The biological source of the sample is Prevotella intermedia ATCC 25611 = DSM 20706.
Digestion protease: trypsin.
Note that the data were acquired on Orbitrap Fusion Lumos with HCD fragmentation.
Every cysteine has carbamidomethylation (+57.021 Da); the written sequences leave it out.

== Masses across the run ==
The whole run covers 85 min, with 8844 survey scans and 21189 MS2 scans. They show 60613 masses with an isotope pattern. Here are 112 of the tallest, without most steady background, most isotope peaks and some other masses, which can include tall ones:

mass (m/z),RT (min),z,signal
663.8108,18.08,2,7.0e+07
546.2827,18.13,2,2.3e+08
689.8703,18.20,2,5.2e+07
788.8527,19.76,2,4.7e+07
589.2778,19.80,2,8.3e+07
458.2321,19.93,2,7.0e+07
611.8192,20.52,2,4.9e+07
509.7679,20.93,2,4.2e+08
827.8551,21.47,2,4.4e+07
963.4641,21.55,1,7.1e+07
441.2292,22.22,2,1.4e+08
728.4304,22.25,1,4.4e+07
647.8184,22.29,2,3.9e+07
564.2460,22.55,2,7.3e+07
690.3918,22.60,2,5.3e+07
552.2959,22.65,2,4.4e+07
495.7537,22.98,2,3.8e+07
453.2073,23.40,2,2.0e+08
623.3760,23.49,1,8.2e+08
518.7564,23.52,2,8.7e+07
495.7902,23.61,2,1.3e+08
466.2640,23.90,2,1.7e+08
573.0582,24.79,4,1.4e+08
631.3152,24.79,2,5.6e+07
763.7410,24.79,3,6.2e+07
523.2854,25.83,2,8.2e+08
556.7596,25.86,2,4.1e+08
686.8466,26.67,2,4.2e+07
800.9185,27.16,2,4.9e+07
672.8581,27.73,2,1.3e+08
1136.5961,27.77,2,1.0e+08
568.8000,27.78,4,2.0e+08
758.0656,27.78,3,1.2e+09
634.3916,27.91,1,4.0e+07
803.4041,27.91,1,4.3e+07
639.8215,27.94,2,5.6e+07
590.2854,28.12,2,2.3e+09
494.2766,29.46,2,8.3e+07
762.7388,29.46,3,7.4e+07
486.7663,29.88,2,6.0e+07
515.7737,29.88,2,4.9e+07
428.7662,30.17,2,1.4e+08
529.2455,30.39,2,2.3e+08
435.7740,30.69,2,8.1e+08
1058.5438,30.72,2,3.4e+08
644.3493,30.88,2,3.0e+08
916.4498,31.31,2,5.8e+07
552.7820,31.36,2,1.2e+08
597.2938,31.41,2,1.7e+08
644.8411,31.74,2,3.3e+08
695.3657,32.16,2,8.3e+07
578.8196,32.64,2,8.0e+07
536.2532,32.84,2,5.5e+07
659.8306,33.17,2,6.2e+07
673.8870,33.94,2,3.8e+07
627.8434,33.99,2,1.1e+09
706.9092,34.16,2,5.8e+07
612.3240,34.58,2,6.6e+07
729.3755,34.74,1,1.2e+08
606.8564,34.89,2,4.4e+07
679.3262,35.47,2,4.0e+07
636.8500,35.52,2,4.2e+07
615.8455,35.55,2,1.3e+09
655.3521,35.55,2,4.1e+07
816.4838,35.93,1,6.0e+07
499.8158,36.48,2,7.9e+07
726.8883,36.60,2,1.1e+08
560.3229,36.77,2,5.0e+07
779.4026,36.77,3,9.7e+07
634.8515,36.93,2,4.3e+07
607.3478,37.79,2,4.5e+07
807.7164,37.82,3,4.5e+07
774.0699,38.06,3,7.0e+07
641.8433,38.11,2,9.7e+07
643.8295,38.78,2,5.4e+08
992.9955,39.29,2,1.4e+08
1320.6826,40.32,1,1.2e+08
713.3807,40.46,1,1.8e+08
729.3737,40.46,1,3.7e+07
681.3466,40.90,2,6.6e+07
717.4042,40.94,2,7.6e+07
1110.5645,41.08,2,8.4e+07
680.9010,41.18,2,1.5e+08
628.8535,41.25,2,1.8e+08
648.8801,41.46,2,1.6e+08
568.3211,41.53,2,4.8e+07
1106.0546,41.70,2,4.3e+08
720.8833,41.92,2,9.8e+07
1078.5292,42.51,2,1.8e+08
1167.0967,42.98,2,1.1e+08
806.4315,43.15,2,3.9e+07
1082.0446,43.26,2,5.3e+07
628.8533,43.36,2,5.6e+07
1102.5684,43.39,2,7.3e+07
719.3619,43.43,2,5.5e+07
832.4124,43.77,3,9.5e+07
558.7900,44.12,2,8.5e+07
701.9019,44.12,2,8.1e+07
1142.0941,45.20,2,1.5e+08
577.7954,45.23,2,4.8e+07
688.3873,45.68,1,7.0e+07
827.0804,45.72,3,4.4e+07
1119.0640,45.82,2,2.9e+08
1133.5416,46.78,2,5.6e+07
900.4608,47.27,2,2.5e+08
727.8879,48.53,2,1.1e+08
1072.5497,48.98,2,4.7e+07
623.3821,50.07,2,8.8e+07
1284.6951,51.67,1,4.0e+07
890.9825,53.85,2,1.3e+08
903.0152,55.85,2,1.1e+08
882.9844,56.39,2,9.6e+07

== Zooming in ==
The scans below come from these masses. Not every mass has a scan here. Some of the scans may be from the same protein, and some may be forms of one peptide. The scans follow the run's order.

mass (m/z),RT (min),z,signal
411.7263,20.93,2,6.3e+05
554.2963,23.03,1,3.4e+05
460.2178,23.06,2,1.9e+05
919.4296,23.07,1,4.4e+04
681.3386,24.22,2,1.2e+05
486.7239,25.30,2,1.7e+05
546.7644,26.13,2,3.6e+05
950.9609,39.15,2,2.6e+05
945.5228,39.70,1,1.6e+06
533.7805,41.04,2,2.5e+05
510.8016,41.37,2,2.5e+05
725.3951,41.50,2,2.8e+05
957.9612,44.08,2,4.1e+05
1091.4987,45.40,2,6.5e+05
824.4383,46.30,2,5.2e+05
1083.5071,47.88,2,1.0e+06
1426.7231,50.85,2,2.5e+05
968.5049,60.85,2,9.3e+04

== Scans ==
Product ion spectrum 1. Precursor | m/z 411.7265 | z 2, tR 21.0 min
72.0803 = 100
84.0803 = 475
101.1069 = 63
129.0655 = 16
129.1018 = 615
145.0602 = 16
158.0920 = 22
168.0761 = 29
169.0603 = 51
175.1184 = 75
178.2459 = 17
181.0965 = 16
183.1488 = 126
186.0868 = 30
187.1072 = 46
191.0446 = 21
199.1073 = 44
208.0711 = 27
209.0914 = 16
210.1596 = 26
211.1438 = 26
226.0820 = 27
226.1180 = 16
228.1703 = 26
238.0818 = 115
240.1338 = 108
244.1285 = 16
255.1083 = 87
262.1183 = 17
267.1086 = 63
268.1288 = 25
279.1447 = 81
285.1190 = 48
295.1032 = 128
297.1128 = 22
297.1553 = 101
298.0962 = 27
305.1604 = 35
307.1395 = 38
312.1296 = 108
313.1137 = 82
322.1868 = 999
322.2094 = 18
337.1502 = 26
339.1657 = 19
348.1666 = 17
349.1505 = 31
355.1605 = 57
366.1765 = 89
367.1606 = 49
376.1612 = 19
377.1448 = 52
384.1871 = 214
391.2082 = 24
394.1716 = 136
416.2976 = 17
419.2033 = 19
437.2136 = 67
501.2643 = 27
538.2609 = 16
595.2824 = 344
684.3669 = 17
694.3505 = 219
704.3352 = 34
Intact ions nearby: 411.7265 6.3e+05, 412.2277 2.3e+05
Peak identities: 175.1184 is y1 +R, 322.1868 is y2 +F, 437.2136 is y3 +D, 538.2609 is y4 +T, 595.2824 is y5 +G, 694.3505 is y6 +V, 228.1703 is b2 +KV, 501.2643 is b5 +GTD, 158.0920 is y1-17, 305.1604 is y2-17, 419.2033 is y3-18, 339.1657 is y6-17^2, 210.1596 is b2-18, 211.1438 is b2-17, 101.1069 is a1, 72.0803 is imm V, 84.0803 is imm K-17
Candidates:
1. KVGTDFR [99%]

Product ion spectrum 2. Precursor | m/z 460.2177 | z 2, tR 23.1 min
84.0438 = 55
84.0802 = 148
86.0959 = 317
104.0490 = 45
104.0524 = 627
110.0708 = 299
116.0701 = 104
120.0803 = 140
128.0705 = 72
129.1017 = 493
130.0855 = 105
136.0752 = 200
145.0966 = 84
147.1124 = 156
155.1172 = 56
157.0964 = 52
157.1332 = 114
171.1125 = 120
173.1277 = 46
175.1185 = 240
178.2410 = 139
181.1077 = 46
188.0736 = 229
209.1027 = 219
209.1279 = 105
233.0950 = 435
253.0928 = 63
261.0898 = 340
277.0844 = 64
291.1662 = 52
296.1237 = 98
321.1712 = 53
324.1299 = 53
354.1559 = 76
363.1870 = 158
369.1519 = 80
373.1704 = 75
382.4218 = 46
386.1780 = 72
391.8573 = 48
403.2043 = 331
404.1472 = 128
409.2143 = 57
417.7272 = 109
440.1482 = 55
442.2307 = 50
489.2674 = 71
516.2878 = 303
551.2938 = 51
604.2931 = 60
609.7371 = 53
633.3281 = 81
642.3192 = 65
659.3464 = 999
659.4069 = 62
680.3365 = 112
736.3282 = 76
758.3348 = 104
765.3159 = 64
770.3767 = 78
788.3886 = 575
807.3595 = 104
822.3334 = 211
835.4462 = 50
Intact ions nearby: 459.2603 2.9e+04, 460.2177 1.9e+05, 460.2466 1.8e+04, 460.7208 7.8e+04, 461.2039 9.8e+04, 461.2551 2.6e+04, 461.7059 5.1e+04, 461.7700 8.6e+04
Peak identities: 175.1185 is y1 +R, 403.2043 is y3 +NN, 516.2878 is y4 +I, 659.3464 is y5 +E[+14.0157], 788.3886 is y6 +E, 261.0898 is b2 +ME, 404.1472 is b3 +E[+14.0157], 386.1780 is y3-17, 642.3192 is y5-17, 321.1712 is y5-18^2, 770.3767 is y6-18, 233.0950 is a2, 84.0438 is imm E-18, 86.0959 is imm L/I, 104.0524 is imm M
Candidates:
1. MEE[+14.0157]INNR [90%]

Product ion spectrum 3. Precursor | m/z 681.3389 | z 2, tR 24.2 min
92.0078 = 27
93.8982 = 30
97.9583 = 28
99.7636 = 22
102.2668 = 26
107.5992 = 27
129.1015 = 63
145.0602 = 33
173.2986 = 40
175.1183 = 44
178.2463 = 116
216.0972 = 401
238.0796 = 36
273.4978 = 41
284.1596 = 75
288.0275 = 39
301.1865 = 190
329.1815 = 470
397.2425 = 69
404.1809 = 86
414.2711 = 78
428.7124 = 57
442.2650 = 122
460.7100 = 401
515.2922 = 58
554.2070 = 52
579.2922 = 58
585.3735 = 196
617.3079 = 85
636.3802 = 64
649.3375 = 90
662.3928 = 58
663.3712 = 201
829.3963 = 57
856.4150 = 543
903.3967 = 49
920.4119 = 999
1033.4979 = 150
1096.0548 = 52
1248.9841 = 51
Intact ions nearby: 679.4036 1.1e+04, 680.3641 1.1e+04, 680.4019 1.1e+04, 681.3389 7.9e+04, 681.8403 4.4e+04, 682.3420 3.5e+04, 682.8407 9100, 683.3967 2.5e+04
Peak identities: 175.1183 is y1 +R, 579.2922 is y4 +KM[+15.9949]E, 920.4119 is y7 +PED, 460.7100 is y7^2, 1033.4979 is y8 +L, 145.0602 is b2 +SG, 216.0972 is b3 +A, 329.1815 is b4 +L, 442.2650 is b5 +L, 515.2922 is y4-64, 856.4150 is y7-64, 428.7124 is y7-64^2, 301.1865 is a4, 414.2711 is a5, 649.3375 is precursor-64^2
Candidates:
1. SGALLPEDKM[+15.9949]ER [99%]

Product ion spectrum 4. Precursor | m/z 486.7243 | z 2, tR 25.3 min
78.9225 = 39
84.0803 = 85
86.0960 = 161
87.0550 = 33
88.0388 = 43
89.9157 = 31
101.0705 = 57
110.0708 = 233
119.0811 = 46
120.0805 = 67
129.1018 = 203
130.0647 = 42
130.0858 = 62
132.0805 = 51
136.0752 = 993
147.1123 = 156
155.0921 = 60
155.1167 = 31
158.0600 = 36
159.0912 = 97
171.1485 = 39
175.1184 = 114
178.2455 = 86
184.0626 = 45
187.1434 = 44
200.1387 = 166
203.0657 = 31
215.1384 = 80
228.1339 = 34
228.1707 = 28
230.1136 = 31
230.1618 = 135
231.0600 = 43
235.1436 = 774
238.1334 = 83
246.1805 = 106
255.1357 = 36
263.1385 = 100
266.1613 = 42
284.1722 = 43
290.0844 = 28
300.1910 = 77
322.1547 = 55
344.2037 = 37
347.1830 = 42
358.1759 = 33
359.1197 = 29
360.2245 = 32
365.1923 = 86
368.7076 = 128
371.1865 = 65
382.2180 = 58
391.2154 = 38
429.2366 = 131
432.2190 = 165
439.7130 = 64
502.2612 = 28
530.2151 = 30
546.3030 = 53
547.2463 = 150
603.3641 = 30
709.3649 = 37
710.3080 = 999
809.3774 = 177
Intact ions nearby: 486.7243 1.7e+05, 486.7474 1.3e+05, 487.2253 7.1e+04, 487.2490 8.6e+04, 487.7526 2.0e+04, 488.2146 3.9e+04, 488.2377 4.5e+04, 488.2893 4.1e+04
Peak identities: 175.1184 is y1 +R, 432.2190 is y3 +NE[+14.0157], 547.2463 is y4 +D, 710.3080 is y5 +Y, 809.3774 is y6 +V, 263.1385 is b2 +YV, 530.2151 is y4-17, 235.1436 is a2, 87.0550 is imm N, 88.0388 is imm D, 136.0752 is imm Y
Candidates:
1. YVYDNE[+14.0157]R [90%]

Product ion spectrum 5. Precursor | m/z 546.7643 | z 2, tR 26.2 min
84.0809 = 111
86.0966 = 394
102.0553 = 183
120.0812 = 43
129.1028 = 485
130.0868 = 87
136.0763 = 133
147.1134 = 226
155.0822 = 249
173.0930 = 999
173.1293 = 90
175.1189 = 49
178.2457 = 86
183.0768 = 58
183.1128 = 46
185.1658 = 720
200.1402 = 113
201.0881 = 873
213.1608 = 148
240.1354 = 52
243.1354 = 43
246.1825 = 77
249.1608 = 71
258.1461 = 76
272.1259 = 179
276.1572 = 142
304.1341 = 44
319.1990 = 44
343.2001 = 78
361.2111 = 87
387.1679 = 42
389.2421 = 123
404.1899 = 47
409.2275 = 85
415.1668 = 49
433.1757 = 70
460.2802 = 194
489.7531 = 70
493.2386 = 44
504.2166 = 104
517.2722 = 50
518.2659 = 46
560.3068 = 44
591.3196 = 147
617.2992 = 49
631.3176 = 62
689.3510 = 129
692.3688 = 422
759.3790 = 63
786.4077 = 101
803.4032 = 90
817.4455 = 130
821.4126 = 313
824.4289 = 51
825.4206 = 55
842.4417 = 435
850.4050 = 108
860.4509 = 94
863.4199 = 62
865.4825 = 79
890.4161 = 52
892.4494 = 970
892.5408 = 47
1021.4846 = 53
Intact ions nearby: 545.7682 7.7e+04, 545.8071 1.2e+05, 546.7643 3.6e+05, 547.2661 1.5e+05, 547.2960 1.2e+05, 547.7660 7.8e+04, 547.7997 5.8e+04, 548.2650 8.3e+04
Peak identities: 147.1134 is y1 +K, 276.1572 is y2 +E, 389.2421 is y3 +I, 460.2802 is y4 +A, 591.3196 is y5 +M, 692.3688 is y6 +T, 821.4126 is y7 +E, 892.4494 is y8 +A, 1021.4846 is y9 +E, 201.0881 is b2 +AE, 272.1259 is b3 +A, 129.1028 is y1-18, 130.0868 is y1-17, 258.1461 is y2-18, 803.4032 is y7-18, 183.0768 is b2-18, 173.0930 is a2, 243.1354 is internal IE, 304.1341 is internal TMA, 433.1757 is internal AETM, 84.0809 is imm K-17, 86.0966 is imm L/I, 102.0553 is imm E
Candidates:
1. AEAETMAIEK [99%]
Likely interfering peptide: VTMQNLNDR/2 at m/z 545.77, with 175.1189 is y1, 404.1899 is y3, 517.2722 is y4, 631.3176 is y5, 759.3790 is y6, 890.4161 is y7

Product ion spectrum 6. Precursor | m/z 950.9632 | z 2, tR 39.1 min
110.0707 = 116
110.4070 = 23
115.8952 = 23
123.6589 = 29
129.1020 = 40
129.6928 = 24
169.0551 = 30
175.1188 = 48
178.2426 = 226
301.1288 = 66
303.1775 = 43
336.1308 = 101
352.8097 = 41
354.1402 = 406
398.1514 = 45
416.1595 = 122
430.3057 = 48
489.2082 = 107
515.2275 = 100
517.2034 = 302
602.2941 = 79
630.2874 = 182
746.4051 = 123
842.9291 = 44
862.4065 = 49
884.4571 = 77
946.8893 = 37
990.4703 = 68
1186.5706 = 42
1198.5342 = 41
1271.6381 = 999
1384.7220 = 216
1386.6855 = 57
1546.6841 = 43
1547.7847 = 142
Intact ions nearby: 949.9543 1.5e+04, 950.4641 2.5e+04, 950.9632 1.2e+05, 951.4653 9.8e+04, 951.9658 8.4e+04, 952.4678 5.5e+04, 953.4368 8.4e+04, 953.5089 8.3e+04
Peak identities: 175.1188 is y1 +R, 303.1775 is y2 +Q, 862.4065 is y7, 990.4703 is y8 +Q, 1271.6381 is y11 +PAI, 1384.7220 is y12 +L, 1547.7847 is y13 +Y, 842.9291 is y14^2 +H, 354.1402 is b3 +SEH, 517.2034 is b4 +Y, 630.2874 is b5 +L, 336.1308 is b3-18, 489.2082 is a4, 602.2941 is a5, 301.1288 is internal HY, 110.0707 is imm H
Candidates:
1. SEHYLPAIQMGIEEQR [99%]

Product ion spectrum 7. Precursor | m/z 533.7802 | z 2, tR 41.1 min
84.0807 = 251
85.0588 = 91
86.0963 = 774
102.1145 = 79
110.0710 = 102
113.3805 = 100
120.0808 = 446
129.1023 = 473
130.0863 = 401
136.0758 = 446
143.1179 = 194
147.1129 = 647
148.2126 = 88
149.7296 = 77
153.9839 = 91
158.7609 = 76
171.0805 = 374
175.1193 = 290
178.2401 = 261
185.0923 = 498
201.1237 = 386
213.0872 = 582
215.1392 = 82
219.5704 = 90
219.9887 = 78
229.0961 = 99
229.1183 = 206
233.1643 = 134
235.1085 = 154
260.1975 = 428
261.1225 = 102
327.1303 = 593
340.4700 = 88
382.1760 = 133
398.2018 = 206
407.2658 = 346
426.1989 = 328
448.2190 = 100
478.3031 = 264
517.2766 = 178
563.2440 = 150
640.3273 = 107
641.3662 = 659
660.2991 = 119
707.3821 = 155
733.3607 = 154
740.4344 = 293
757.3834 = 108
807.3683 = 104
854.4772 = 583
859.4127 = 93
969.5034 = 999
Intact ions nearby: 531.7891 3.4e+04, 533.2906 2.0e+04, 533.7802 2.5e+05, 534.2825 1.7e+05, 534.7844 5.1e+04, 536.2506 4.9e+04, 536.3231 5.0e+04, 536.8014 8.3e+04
Peak identities: 147.1129 is y1 +K, 260.1975 is y2 +L, 407.2658 is y3 +F, 478.3031 is y4 +A, 641.3662 is y5 +Y, 740.4344 is y6 +V, 854.4772 is y7 +N, 969.5034 is y8 +D, 213.0872 is b2 +PD, 327.1303 is b3 +N, 426.1989 is b4 +V, 660.2991 is b6 +YA, 807.3683 is b7 +F, 129.1023 is y1-18, 130.0863 is y1-17, 185.0923 is a2, 398.2018 is a4, 235.1085 is internal YA, 382.1760 is internal YAF, 448.2190 is internal NVYA, 84.0807 is imm K-17, 86.0963 is imm L/I, 120.0808 is imm F, 136.0758 is imm Y
Candidates:
1. PDNVYAFLK [99%]

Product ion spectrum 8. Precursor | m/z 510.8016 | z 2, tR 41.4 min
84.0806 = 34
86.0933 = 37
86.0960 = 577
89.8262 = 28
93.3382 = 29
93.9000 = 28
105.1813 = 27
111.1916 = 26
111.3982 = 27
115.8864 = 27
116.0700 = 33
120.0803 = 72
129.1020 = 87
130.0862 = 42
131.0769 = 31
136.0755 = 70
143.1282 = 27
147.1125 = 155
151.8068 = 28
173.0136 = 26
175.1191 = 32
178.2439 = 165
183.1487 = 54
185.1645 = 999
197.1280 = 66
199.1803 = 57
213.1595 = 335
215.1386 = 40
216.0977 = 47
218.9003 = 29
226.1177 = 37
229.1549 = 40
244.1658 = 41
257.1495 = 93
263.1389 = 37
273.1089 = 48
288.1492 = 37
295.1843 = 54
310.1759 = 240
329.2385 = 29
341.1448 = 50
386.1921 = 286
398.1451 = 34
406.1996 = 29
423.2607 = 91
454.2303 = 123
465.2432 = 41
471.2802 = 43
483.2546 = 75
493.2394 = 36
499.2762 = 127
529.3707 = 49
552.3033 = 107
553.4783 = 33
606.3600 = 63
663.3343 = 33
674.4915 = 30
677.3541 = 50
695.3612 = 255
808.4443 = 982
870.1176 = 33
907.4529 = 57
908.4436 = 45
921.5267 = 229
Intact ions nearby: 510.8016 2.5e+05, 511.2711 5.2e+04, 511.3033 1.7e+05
Peak identities: 147.1125 is y1 +K, 310.1759 is y2 +Y, 423.2607 is y3 +I, 552.3033 is y4 +E, 695.3612 is y5 +E[+14.0157], 808.4443 is y6 +L, 921.5267 is y7 +L, 213.1595 is b2 +VL, 129.1020 is y1-18, 130.0862 is y1-17, 677.3541 is y5-18, 185.1645 is a2, 229.1549 is internal LE[+14.0157]-28, 257.1495 is internal LE[+14.0157], 273.1089 is internal E[+14.0157]E, 386.1921 is internal LE[+14.0157]E, 406.1996 is internal EIY, 499.2762 is internal LLE[+14.0157]E, 84.0806 is imm K-17, 86.0960 is imm L/I, 136.0755 is imm Y
Candidates:
1. VLLE[+14.0157]EIYK [85%]
2. anything else [15%]

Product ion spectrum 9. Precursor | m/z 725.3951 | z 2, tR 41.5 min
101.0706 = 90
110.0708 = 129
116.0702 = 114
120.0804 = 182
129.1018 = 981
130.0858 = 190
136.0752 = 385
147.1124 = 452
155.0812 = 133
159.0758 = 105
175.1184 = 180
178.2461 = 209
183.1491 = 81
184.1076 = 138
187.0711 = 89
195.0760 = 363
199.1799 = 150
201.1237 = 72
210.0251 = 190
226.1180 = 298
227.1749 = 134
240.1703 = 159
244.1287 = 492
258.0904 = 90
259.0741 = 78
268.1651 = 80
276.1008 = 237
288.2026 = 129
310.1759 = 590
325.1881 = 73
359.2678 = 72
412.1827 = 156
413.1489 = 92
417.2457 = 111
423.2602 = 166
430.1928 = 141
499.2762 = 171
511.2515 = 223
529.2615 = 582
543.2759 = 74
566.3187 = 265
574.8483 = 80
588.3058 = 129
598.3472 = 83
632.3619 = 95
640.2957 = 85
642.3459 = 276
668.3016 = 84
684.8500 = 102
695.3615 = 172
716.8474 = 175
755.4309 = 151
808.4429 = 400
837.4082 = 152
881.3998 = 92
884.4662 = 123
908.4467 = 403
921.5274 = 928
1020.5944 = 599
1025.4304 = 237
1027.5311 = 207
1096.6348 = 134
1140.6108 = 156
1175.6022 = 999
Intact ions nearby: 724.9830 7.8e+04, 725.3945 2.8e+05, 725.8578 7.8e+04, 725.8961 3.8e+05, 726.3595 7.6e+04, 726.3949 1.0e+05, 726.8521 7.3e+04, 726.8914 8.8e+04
Against scan 8, the neutral mass is about 429.19 Da heavier. Recurring here: scan 8's y1, y2, y3, y5, y6 and y7. Shifted by that mass: that scan's b2 to 642.3459 (b6 here).
Peak identities: 147.1124 is y1 +K, 310.1759 is y2 +Y, 423.2602 is y3 +I, 566.3187 is y4 +E[+14.0157], 695.3615 is y5 +E, 808.4429 is y6 +L, 921.5274 is y7 +L, 1020.5944 is y8 +V, 574.8483 is y9^2 +K, 632.3619 is y10^2 +D, 187.0711 is b2 +GE, 430.1928 is b4 +DK, 529.2615 is b5 +V, 642.3459 is b6 +L, 755.4309 is b7 +L, 884.4662 is b8 +E, 1027.5311 is b9 +E[+14.0157], 1140.6108 is b10 +I, 129.1018 is y1-18, 130.0858 is y1-17, 412.1827 is b4-18, 511.2515 is b5-18, 159.0758 is a2, 199.1799 is internal LL-28, 227.1749 is internal LL, 244.1287 is internal DK, 499.2762 is internal LLEE[+14.0157], 136.0752 is imm Y
Candidates:
1. GEDKVLLEE[+14.0157]IYK [90%]

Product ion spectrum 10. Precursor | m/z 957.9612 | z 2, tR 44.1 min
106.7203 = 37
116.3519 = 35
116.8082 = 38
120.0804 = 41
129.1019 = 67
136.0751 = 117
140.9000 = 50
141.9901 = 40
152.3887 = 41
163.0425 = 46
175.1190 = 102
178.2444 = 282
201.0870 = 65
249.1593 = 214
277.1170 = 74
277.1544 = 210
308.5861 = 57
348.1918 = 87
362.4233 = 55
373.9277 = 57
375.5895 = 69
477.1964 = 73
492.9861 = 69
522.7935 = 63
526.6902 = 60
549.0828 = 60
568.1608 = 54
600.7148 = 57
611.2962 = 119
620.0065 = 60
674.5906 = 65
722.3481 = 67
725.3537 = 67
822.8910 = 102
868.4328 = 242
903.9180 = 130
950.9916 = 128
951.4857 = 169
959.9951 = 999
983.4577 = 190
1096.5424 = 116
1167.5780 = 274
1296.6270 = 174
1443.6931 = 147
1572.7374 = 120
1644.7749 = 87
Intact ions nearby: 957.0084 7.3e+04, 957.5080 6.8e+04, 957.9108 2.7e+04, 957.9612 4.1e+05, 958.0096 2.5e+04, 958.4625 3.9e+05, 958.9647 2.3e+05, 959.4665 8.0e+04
Peak identities: -
Candidates: unknown

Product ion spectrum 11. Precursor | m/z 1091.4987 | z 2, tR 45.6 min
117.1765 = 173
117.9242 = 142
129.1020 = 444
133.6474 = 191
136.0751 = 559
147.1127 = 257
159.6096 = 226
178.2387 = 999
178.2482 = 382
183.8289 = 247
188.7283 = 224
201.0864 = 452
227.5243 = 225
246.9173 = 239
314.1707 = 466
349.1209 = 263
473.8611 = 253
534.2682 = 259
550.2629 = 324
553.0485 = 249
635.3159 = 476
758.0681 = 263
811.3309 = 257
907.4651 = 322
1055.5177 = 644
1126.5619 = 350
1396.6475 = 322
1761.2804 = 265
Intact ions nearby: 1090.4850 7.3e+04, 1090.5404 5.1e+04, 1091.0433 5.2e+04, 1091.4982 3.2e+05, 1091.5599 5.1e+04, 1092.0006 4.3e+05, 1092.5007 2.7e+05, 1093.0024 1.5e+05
Peak identities: 147.1127 is y1 +K, 534.2682 is y5, 635.3159 is y6 +T, 1055.5177 is y10, 1126.5619 is y11 +A, 201.0864 is b2 +AE, 314.1707 is b3 +L, 129.1020 is y1-18, 136.0751 is imm Y
Candidates:
1. AELM[+15.9949]GYNNFASYGLTNAMAK [90%]

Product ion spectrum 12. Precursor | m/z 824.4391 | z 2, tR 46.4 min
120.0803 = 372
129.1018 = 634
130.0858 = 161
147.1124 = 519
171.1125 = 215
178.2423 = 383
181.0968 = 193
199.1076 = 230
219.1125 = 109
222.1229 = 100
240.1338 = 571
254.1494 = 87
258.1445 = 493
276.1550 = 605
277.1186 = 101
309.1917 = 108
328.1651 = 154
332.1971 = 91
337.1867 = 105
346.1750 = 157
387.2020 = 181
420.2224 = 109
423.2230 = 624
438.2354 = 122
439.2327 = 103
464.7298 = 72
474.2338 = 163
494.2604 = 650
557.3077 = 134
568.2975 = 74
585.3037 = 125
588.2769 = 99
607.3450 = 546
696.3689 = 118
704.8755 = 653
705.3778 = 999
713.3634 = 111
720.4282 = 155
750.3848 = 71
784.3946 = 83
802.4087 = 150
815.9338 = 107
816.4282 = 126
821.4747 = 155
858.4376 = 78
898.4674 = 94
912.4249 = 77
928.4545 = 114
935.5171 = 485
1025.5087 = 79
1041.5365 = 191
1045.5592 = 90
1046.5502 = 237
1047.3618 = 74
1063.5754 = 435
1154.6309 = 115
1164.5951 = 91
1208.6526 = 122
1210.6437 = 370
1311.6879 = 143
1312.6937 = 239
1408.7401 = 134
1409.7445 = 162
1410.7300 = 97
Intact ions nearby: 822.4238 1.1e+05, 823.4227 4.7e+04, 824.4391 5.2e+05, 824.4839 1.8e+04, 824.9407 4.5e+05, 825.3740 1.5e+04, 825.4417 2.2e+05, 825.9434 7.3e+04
Peak identities: 147.1124 is y1 +K, 276.1550 is y2 +E, 423.2230 is y3 +F, 494.2604 is y4 +A, 607.3450 is y5 +L, 720.4282 is y6 +I, 821.4747 is y7 +T, 935.5171 is y8 +N, 1063.5754 is y9 +Q, 1210.6437 is y10 +F, 1311.6879 is y11 +T, 1408.7401 is y12 +P, 704.8755 is y12^2, 240.1338 is b2 +[-17.0265]-QK, 337.1867 is b3 +P, 438.2354 is b4 +T, 585.3037 is b5 +F, 713.3634 is b6 +Q, 928.4545 is b8 +NT, 464.7298 is b8^2, 1041.5365 is b9 +I, 129.1018 is y1-18, 130.0858 is y1-17, 258.1445 is y2-18, 1045.5592 is y9-18, 1046.5502 is y9-17, 696.3689 is y12-17^2, 222.1229 is b2-18, 420.2224 is b4-18, 309.1917 is a3, 557.3077 is a5, 815.9338 is precursor-17^2, 171.1125 is internal PT-28, 181.0968 is internal PT-18, 199.1076 is internal PT, 219.1125 is internal AF, 277.1186 is internal FE, 328.1651 is internal PTF-18, 332.1971 is internal LAF, 346.1750 is internal PTF, 474.2338 is internal PTFQ, 588.2769 is internal PTFQN, 120.0803 is imm F, 705.3778 is y12^2+i, 816.4282 is precursor-17^2+i, 1409.7445 is y12+i
Candidates:
1. [-17.0265]-QKPTFQNTILAFEK [99%]

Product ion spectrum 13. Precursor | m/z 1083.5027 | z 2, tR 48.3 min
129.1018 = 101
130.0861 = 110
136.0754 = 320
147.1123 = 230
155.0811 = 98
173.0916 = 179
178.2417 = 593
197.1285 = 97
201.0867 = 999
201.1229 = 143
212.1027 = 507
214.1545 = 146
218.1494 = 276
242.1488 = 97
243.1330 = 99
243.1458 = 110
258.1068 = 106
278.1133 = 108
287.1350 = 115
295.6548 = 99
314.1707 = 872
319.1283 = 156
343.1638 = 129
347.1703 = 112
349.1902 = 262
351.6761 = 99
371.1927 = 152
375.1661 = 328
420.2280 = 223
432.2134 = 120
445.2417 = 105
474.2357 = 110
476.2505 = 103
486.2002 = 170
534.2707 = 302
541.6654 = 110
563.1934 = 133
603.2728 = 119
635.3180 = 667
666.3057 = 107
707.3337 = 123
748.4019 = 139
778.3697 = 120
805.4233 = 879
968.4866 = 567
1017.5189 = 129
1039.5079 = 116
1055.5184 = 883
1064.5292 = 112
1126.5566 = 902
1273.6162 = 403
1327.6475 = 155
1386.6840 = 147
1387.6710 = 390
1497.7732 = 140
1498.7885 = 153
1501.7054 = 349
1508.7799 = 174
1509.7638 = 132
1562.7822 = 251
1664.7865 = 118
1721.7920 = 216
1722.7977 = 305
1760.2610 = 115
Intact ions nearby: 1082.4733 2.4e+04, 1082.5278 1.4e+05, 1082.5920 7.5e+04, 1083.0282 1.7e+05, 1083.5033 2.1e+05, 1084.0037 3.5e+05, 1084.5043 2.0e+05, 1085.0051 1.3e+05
Relative to scan 11, this peptide measures about 15.99 Da lighter. The peaks in common include scan 11's b2, b3, y1, y5, y6, y10 and y11.
Peak identities: 147.1123 is y1 +K, 218.1494 is y2 +A, 349.1902 is y3 +M, 420.2280 is y4 +A, 534.2707 is y5 +N, 635.3180 is y6 +T, 748.4019 is y7 +L, 805.4233 is y8 +G, 968.4866 is y9 +Y, 1055.5184 is y10 +S, 1126.5566 is y11 +A, 1273.6162 is y12 +F, 1387.6710 is y13 +N, 1501.7054 is y14 +N, 1664.7865 is y15 +Y, 1721.7920 is y16 +G, 201.0867 is b2 +AE, 314.1707 is b3 +L, 129.1018 is y1-18, 130.0861 is y1-17, 201.1229 is y2-17, 173.0916 is a2, 243.1330 is internal EL, 278.1133 is internal YN, 287.1350 is internal TNA, 136.0754 is imm Y, 1722.7977 is y16+i
Candidates:
1. AELMGYNNFASYGLTNAMAK [99%]

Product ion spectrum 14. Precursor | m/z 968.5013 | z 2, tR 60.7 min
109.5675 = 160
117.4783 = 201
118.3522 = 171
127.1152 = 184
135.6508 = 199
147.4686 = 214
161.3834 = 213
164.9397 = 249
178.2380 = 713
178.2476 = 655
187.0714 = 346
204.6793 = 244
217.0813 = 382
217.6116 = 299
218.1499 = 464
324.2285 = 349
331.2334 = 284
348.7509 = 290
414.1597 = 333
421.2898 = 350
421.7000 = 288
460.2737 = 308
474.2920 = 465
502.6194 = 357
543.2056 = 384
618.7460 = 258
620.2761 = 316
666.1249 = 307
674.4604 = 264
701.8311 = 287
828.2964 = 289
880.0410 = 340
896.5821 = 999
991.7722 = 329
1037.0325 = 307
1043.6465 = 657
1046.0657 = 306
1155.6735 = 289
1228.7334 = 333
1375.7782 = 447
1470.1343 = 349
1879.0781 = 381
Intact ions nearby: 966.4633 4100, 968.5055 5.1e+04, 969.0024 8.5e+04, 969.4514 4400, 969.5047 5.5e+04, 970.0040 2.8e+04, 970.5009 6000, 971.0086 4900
Peak identities: 218.1499 is y2 +AK, 331.2334 is y3 +I, 474.2920 is y4 +E[+14.0157], 896.5821 is y8, 1043.6465 is y9 +F, 1228.7334 is y11 +NA, 217.0813 is b2 +TD, 414.1597 is b5-18, 543.2056 is b6-18, 324.2285 is internal PLI
Candidates:
1. TDGTGEFNAFPLIVE[+14.0157]IAK [40%]
2. anything else [60%]

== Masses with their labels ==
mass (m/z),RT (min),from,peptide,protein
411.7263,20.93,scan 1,KVGTDFR,Dipeptidyl carboxypeptidase (A0A0S3UP02)
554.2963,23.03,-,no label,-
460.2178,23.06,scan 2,MEE[+14.0157]INNR,Dipeptidyl carboxypeptidase (A0A0S3UP02)
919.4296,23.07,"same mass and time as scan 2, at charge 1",MEE[+14.0157]INNR,Dipeptidyl carboxypeptidase (A0A0S3UP02)
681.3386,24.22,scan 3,SGALLPEDKM[+15.9949]ER,Dipeptidyl carboxypeptidase (A0A0S3UP02)
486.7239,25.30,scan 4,YVYDNE[+14.0157]R,Dipeptidyl carboxypeptidase (A0A0S3UP02)
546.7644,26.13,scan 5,AEAETMAIEK,Dipeptidyl carboxypeptidase (A0A0S3UP02)
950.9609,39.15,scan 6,SEHYLPAIQMGIEEQR,Dipeptidyl carboxypeptidase (A0A0S3UP02)
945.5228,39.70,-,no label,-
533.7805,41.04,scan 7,PDNVYAFLK,Dipeptidyl carboxypeptidase (A0A0S3UP02)
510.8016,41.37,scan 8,VLLE[+14.0157]EIYK,Dipeptidyl carboxypeptidase (A0A0S3UP02)
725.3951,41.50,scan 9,GEDKVLLEE[+14.0157]IYK,Dipeptidyl carboxypeptidase (A0A0S3UP02)
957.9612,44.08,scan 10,no label,-
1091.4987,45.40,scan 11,AELM[+15.9949]GYNNFASYGLTNAMAK,Dipeptidyl carboxypeptidase (A0A0S3UP02)
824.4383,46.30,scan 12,[-17.0265]-QKPTFQNTILAFEK,Dipeptidyl carboxypeptidase (A0A0S3UP02)
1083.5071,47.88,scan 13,AELMGYNNFASYGLTNAMAK,Dipeptidyl carboxypeptidase (A0A0S3UP02)
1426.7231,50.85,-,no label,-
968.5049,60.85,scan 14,TDGTGEFNAFPLIVE[+14.0157]IAK (only a guess),"Dipeptidyl carboxypeptidase (A0A0S3UP02), if the peptide is right"

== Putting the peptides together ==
- Scans 1, 2, 3, 4, 5, 6, 7, 8, 9, 11, 12 and 13: 11 peptides of Dipeptidyl carboxypeptidase (PIOMA14_II_0686, A0A0S3UP02). These scans cover residues 58-73, 84-97, 151-157, 162-173, 178-196, 305-324, 326-334, 344-353 and 673-679 of its 715 residues. Scan 14 may belong here too.